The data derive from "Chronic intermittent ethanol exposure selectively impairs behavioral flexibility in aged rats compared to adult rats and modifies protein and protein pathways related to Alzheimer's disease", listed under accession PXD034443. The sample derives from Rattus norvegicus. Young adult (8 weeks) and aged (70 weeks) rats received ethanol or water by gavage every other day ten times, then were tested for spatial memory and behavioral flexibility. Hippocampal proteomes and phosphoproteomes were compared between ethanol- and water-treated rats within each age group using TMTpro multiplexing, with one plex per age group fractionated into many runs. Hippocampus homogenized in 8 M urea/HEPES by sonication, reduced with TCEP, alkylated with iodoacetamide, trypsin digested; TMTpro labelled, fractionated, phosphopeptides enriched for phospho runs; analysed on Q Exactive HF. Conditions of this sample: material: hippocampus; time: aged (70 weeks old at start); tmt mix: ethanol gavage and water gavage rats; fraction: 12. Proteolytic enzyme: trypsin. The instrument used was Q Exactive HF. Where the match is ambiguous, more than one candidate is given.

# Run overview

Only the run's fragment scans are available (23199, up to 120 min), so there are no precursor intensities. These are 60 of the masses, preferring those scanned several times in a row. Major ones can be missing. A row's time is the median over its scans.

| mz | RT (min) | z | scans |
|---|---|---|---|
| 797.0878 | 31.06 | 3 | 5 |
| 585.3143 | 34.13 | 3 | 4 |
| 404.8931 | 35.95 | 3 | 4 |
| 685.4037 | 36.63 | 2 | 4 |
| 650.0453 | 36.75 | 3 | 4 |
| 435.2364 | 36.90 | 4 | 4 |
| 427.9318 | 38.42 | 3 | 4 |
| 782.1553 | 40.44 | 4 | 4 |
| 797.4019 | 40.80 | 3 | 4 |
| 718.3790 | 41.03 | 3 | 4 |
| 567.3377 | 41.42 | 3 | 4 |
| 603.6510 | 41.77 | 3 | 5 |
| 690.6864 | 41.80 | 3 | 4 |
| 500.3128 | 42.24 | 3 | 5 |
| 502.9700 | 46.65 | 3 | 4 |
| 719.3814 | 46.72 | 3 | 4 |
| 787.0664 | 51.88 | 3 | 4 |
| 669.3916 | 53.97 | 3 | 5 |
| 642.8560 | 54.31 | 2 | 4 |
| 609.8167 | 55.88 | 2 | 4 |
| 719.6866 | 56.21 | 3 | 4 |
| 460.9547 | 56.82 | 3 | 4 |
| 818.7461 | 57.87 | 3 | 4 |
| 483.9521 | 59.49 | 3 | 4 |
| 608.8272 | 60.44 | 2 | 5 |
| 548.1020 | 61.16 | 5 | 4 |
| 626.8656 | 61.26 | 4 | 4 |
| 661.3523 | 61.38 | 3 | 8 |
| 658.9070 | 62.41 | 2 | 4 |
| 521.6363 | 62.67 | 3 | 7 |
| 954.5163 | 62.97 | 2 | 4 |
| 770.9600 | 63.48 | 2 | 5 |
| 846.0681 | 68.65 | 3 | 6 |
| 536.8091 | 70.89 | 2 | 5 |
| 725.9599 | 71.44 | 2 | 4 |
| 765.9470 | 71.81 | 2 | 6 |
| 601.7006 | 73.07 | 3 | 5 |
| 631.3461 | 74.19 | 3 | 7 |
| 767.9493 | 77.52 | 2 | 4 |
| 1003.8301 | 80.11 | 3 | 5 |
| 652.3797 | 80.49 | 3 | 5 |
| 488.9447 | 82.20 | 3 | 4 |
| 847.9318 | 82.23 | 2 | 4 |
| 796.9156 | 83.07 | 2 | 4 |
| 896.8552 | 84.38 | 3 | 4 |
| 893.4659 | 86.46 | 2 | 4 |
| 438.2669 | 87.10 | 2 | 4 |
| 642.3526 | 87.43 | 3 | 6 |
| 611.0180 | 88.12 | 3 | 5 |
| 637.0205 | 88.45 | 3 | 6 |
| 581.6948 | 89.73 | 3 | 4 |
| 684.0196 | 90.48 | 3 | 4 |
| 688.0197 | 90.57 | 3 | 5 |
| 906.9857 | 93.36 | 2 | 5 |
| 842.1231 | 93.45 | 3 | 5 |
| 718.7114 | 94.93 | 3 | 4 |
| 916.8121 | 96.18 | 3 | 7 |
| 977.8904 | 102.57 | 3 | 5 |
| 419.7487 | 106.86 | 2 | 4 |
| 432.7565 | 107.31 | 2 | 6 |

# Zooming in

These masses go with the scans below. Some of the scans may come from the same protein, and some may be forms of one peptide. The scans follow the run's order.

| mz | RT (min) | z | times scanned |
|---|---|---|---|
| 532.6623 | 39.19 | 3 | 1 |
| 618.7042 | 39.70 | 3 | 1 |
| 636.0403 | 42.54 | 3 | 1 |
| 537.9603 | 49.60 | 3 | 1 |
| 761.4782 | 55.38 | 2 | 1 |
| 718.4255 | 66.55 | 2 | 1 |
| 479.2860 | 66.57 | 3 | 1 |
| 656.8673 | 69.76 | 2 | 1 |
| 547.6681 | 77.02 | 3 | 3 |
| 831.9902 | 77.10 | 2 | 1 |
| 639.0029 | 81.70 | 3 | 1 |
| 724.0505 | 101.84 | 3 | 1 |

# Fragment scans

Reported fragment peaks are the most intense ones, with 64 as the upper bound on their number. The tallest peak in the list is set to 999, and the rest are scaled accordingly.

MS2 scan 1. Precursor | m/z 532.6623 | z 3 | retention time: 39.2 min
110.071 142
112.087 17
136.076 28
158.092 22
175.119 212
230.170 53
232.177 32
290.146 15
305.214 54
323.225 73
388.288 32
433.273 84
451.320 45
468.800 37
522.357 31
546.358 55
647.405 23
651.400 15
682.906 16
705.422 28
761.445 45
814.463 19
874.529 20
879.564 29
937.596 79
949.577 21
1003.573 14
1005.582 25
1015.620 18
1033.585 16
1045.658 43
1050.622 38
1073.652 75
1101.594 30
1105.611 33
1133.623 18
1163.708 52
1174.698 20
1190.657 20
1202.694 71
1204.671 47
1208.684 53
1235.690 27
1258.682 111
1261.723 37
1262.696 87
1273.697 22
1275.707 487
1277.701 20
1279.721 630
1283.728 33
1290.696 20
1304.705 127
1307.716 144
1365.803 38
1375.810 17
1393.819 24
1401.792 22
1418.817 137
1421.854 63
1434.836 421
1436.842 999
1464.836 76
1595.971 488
Proposed sequence: [TMTpro]-QLTNLK[TMTpro]DR
Estimated confidence: good, 90%
Alternatives: none close
Source protein: ERC protein 2 (Erc2, Q8K3M6)
Assignments: 112.087 imm R-NH3, 158.092 y1-NH3, 175.119 y1, 290.146 y2, 305.214 tag ion, 433.273 b1, 546.358 b2, 647.405 b3, 705.422 y3-NH3, 761.445 b4, 874.529 b5, 949.577 y5, 1050.622 y6, 1163.708 y7, 1421.854 b7, 1595.971 p

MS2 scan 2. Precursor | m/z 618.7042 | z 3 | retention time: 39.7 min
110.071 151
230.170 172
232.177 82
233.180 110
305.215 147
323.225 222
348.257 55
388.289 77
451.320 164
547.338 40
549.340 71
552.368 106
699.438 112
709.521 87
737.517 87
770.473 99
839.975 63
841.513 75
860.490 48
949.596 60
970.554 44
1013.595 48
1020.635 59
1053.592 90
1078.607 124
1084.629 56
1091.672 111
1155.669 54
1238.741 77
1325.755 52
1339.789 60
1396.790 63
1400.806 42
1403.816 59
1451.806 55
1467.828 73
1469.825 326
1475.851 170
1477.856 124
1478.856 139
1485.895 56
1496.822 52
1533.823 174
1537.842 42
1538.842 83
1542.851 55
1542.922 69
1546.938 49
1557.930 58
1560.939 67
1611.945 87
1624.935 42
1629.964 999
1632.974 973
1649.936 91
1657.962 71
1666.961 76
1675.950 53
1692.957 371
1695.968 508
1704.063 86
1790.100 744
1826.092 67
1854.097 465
Proposed sequence: [TMTpro]-K[TMTpro]M[Oxidation]EAAFTK[TMTpro]
Estimated confidence: good, 90%
Alternatives: none close
Source protein: Calmodulin-regulated spectrin-associated protein 2 (Camsap2, D4AEC2)
Assignments: 305.215 tag ion, 451.320 y1, 552.368 y2, 699.438 y3, 709.521 a1, 737.517 b1, 770.473 y4, 841.513 y5, 949.596 b3-CH4SO, 970.554 y6, 1013.595 b3, 1020.635 b4-CH4SO, 1053.592 y7-CH4SO, 1084.629 b4, 1091.672 b5-CH4SO, 1155.669 b5, 1238.741 b6-CH4SO, 1339.789 b7-CH4SO, 1854.097 p

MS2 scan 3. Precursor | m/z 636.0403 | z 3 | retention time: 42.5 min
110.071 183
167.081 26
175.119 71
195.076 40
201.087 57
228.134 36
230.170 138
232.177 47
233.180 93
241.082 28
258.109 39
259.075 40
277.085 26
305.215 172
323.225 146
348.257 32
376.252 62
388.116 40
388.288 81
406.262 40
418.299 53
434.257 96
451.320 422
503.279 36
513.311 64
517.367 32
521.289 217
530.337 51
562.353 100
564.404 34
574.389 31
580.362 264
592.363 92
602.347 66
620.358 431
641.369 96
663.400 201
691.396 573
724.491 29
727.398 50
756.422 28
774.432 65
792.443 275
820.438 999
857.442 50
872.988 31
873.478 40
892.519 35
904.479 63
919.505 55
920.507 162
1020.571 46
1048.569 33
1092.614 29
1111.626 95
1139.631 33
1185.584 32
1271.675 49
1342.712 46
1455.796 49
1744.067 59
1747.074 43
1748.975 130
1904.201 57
Proposed sequence: [TMTpro]-K[TMTpro]DC[Carbamidomethyl]QMALK[TMTpro]
Estimated confidence: speculative, 30%
Alternatives: none close
Source protein: Mediator of RNA polymerase II transcription subunit 11 (RGD1563202_predicted, A6HG49), if the peptide is right
Assignments: 305.215 tag ion, 451.320 y1, 564.404 y2, 1271.675 b5, 1342.712 b6, 1455.796 b7

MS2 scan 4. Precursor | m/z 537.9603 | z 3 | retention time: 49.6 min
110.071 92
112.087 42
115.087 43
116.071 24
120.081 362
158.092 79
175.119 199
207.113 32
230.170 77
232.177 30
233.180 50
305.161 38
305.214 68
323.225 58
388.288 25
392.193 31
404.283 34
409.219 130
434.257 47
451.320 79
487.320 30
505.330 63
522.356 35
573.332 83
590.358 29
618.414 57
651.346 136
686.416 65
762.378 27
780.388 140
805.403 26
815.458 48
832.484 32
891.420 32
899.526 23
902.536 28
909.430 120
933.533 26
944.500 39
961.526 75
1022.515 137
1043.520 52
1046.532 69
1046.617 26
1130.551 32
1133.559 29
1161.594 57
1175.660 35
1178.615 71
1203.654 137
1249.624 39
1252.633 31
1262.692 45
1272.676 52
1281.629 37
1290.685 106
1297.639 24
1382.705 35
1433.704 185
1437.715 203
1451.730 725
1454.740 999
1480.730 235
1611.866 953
Proposed sequence: [TMTpro]-ERLEEIESFR
Estimated confidence: firm, 99%
Alternatives: none close
Source protein: ERC protein 2 (Erc2, Q8K3M6)
Assignments: 112.087 imm R-NH3, 120.081 imm F, 158.092 y1-NH3, 175.119 y1, 305.161 y2-NH3, 305.214 tag ion, 392.193 y3-NH3, 409.219 y3, 434.257 b1, 573.332 b2-NH3, 590.358 b2, 651.346 y5, 686.416 b3-NH3, 762.378 y6-H2O, 780.388 y6, 815.458 b4-NH3, 832.484 b4, 891.420 y7-H2O, 909.430 y7, 933.533 a5, 944.500 b5-NH3, 961.526 b5, 1022.515 y8, 1161.594 y9-NH3, 1175.660 a7, 1178.615 y9, 1203.654 b7, 1262.692 a8, 1272.676 b8-H2O, 1290.685 b8, 1611.866 p

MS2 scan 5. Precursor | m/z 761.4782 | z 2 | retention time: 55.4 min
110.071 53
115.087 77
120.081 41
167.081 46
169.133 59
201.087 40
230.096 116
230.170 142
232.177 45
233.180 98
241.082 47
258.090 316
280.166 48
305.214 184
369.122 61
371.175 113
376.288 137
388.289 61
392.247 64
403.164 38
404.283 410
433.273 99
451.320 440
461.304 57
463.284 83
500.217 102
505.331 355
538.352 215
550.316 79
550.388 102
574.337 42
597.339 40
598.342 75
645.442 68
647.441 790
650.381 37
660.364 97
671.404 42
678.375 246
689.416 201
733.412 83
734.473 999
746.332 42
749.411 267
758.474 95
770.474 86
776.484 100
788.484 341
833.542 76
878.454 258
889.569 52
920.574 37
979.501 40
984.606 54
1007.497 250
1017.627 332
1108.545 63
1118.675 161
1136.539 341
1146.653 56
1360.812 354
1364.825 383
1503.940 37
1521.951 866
Proposed sequence: [TMTpro]-VTPSVPVSK[TMTpro]
Estimated confidence: firm, 99%
Alternatives: none close
Source protein: Lipopolysaccharide-responsive and beige-like anchor protein (Lrba, A0A0G2JYR4)
Assignments: 305.214 tag ion, 376.288 a1, 404.283 b1, 451.320 y1, 505.331 b2, 538.352 y2, 671.404 b4-H2O, 689.416 b4, 734.473 y4, 770.474 b5-H2O, 788.484 b5, 833.542 y5, 920.574 y6, 984.606 b7, 1017.627 y7, 1118.675 y8, 1521.951 p

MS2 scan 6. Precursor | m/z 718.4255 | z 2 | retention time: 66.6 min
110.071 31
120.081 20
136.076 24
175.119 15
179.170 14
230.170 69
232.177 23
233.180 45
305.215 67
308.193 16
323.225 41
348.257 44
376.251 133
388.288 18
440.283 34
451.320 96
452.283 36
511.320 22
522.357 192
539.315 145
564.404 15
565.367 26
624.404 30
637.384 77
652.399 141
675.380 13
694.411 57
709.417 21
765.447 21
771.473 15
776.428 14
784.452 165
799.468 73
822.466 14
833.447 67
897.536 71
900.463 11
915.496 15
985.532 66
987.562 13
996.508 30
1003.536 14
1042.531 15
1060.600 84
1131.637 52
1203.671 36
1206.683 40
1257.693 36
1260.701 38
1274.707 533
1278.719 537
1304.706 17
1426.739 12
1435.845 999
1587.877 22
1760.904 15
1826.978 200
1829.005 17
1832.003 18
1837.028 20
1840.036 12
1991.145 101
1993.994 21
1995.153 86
Proposed sequence: [TMTpro]-AYIFDAK[TMTpro]
Estimated confidence: firm, 99%
Alternatives: none close
Source protein: Rabenosyn, RAB effector (Rbsn, D3ZL11)
Assignments: 120.081 imm F, 136.076 imm Y, 305.215 tag ion, 348.257 a1, 376.251 b1, 451.320 y1, 511.320 a2, 522.357 y2, 539.315 b2, 624.404 a3, 637.384 y3, 652.399 b3, 709.417 p-H2O^2, 771.473 a4, 784.452 y4, 799.468 b4, 897.536 y5, 985.532 b6, 1060.600 y6, 1435.845 p

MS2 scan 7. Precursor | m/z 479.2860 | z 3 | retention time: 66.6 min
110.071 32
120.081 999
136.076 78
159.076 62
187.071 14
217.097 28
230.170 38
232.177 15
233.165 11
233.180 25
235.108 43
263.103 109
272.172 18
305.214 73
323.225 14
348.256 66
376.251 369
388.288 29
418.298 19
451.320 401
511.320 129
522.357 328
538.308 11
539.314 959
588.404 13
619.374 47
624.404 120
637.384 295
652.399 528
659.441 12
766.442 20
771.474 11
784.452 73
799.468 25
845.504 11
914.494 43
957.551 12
The same neutral mass as scan 6, in a different charge state and at about the same time. The peaks in common include scan 6's b1, b2, b3, b4, y1, y2, y3 and y4.
Proposed sequence: [TMTpro]-AYIFDAK[TMTpro]
Estimated confidence: firm, 99%
Alternatives: none close
Source protein: Rabenosyn, RAB effector (Rbsn, D3ZL11)
Assignments: 120.081 imm F, 136.076 imm Y, 159.076 int. DA-CO, 187.071 int. DA, 235.108 int. FD-CO, 263.103 int. FD, 305.214 tag ion, 348.256 a1, 376.251 b1, 451.320 y1, 511.320 a2, 522.357 y2, 539.314 b2, 619.374 y3-H2O, 624.404 a3, 637.384 y3, 652.399 b3, 766.442 y4-H2O, 771.474 a4, 784.452 y4, 799.468 b4, 914.494 b5

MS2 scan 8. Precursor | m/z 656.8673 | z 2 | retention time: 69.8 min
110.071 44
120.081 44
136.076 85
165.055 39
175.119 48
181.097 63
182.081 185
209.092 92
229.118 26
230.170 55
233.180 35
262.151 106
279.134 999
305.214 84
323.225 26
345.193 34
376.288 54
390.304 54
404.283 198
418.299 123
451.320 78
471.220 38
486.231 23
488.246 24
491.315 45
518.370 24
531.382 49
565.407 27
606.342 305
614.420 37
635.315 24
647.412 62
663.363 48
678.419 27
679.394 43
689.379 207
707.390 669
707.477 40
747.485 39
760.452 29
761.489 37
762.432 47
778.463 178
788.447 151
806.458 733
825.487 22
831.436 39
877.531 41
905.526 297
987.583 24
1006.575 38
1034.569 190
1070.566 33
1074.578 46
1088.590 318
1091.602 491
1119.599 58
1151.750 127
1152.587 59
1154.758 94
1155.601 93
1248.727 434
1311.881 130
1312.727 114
Proposed sequence: [TMTpro]-LLM[Oxidation]FPESR
Estimated confidence: good, 90%
Alternatives: none close
Source protein: Exocyst complex component 8 (Exoc8, O54924)
Assignments: 120.081 imm F, 175.119 y1, 262.151 y2, 305.214 tag ion, 390.304 a1, 418.299 b1, 471.220 y4-NH3, 488.246 y4, 531.382 b2, 614.420 b3-CH4SO, 635.315 y5, 678.419 b3, 761.489 b4-CH4SO, 825.487 b4, 831.436 y7-CH4SO, 987.583 b6-CH4SO, 1312.727 p

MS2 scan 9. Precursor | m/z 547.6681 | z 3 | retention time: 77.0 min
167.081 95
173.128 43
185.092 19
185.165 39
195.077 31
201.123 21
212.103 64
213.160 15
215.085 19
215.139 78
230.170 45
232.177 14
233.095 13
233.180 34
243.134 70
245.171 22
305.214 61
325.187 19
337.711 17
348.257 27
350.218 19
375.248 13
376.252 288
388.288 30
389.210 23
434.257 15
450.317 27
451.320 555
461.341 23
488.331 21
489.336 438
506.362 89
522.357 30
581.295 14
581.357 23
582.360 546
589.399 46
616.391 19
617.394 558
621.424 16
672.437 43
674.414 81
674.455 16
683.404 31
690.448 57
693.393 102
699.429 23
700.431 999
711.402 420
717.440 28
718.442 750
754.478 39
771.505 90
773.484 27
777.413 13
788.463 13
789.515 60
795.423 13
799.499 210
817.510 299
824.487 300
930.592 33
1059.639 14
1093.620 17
Proposed sequence: [TMTpro]-ALQTVIEMK[TMTpro]
Estimated confidence: firm, 99%
Alternatives: none close
Source protein: ERC protein 2 (Erc2, Q8K3M6) (or a close relative)
Assignments: 173.128 int. TV-CO, 185.165 int. VI-CO, 201.123 int. TV, 213.160 int. VI, 215.139 int. IE-CO, 243.134 int. IE, 305.214 tag ion, 348.257 a1, 376.252 b1, 451.320 y1, 461.341 a2, 489.336 b2, 582.360 y2, 589.399 a3, 617.394 b3, 690.448 a4, 693.393 y3-H2O, 700.431 b4-H2O, 711.402 y3, 718.442 b4, 789.515 a5, 799.499 b5-H2O, 817.510 b5, 824.487 y4, 930.592 b6, 1059.639 b7

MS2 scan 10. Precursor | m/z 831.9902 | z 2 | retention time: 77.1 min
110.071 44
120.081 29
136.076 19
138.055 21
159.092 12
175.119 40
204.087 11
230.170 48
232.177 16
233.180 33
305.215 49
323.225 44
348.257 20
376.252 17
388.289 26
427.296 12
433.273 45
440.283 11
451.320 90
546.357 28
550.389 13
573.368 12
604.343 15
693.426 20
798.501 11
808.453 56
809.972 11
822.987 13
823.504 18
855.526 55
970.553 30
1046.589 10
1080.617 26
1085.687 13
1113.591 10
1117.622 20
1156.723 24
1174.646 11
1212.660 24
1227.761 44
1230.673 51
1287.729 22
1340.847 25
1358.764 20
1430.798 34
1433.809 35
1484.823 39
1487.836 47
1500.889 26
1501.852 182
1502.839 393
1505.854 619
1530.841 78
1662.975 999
Proposed sequence: [TMTpro]-ALQTVIEMK[TMTpro] plus a sodium ion in place of a proton (+21.982 Da), site not determined
Estimated confidence: tentative, 40%
Alternatives: none close
Source protein: ERC protein 2 (Erc2, Q8K3M6) (or a close relative), if the peptide is right
Assignments: 305.215 tag ion, 348.257 a1, 376.252 b1, 451.320 y1, 822.987 p-H2O^2, 1046.589 y6, 1174.646 y7, 1212.660 b8, 1287.729 y8, 1662.975 p

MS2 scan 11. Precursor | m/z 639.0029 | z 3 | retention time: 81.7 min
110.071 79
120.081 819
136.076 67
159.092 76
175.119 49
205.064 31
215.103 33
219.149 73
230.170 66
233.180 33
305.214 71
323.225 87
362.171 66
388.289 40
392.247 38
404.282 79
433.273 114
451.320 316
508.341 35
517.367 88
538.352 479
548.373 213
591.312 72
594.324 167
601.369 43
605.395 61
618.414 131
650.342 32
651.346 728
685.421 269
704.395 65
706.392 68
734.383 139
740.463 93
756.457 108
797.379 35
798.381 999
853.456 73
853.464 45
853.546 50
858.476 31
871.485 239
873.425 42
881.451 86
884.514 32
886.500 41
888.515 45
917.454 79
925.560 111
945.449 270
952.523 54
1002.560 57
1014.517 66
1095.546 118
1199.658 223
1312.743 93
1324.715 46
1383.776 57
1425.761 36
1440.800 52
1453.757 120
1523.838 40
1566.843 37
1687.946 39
Proposed sequence: [TMTpro]-SAMGM[Oxidation]FVDAFSK[TMTpro]
Estimated confidence: firm, 99%
Alternatives: none close
Source protein: Exocyst complex component 8 (Exoc8, O54924)
Assignments: 120.081 imm F, 205.064 int. GM[Oxidation], 215.103 int. VD, 305.214 tag ion, 362.171 int. FVD, 392.247 b1, 451.320 y1, 538.352 y2, 594.324 b3, 651.346 b4, 685.421 y3, 734.383 b5-CH4SO, 756.457 y4, 798.381 b5, 871.485 y5, 881.451 b6-CH4SO, 917.454 a6, 945.449 b6, 1095.546 b8-CH4SO

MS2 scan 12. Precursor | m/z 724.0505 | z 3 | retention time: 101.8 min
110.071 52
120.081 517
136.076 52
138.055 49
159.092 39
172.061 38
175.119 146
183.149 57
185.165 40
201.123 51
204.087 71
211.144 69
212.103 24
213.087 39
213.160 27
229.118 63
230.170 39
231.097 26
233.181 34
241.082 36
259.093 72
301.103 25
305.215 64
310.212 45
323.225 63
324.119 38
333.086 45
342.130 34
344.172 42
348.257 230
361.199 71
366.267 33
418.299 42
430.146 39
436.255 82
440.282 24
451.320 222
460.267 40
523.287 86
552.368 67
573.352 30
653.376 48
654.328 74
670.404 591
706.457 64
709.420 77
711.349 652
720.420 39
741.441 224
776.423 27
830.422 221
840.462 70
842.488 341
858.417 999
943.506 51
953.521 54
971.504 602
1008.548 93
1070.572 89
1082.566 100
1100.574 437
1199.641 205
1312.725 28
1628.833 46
Proposed sequence: [TMTpro]-MSMGFLVEETAPLVWR
Estimated confidence: firm, 99%
Alternatives: none close
Source protein: NUBP iron-sulfur cluster assembly factor like (Nubpl, A0A8I6ARC8)
Assignments: 120.081 imm F, 159.092 imm W, 175.119 y1, 183.149 int. PL-CO, 185.165 int. LV-CO, 201.123 int. VE-CO, 211.144 int. PL, 213.087 int. ET-H2O, 213.160 int. LV, 229.118 int. VE, 231.097 int. ET, 241.082 int. EE-H2O, 259.093 int. EE, 305.215 tag ion, 310.212 int. PLV, 344.172 y2-NH3, 361.199 y2, 436.255 b1, 460.267 y3, 523.287 b2, 573.352 y4, 653.376 y5-NH3, 654.328 b3, 670.404 y5, 711.349 b4, 741.441 y6, 830.422 a5, 842.488 y7, 858.417 b5, 943.506 a6, 953.521 y8-H2O, 971.504 b6, 1070.572 b7, 1082.566 y9-H2O, 1100.574 y9, 1199.641 y10, 1312.725 y11

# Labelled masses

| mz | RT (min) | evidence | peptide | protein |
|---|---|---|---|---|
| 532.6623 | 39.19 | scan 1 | [TMTpro]-QLTNLK[TMTpro]DR | Erc2 |
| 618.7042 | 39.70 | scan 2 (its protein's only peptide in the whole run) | [TMTpro]-K[TMTpro]M[Oxidation]EAAFTK[TMTpro] | Camsap2 (rests on one peptide) |
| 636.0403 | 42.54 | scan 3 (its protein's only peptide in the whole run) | [TMTpro]-K[TMTpro]DC[Carbamidomethyl]QMALK[TMTpro] (only a guess) | Mediator of RNA polymerase II transcription subunit 11 (A6HG49), if the peptide is right (rests on one peptide) |
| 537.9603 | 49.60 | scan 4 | [TMTpro]-ERLEEIESFR | Erc2 |
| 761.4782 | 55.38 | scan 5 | [TMTpro]-VTPSVPVSK[TMTpro] | Lrba |
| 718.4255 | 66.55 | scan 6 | [TMTpro]-AYIFDAK[TMTpro] | Rbsn |
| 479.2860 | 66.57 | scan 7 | [TMTpro]-AYIFDAK[TMTpro] | Rbsn |
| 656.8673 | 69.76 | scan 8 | [TMTpro]-LLM[Oxidation]FPESR | Exoc8 |
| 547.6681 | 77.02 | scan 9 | [TMTpro]-ALQTVIEMK[TMTpro] | Erc2 (or a close relative) |
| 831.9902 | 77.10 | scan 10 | [TMTpro]-ALQTVIEMK[TMTpro] and a sodium ion in place of a proton (+21.982 Da), position not fixed by the fragments (only a guess) | Erc2 (or a close relative), if the peptide is right |
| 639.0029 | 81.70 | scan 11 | [TMTpro]-SAMGM[Oxidation]FVDAFSK[TMTpro] | Exoc8 |
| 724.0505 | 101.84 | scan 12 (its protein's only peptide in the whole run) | [TMTpro]-MSMGFLVEETAPLVWR | Nubpl (rests on one peptide) |

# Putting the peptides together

- Scans 1, 4 and 9: 3 peptides of ERC protein 2 (Erc2, Q8K3M6). These scans cover residues 375-383, 561-568 and 610-619 of its 957 residues. 1 of the peptides could also come from a close relative. Scan 10 may belong here too.
- Scans 8 and 11: 2 peptides of Exocyst complex component 8 (Exoc8, O54924). These scans cover residues 244-251 and 486-497 of its 716 residues.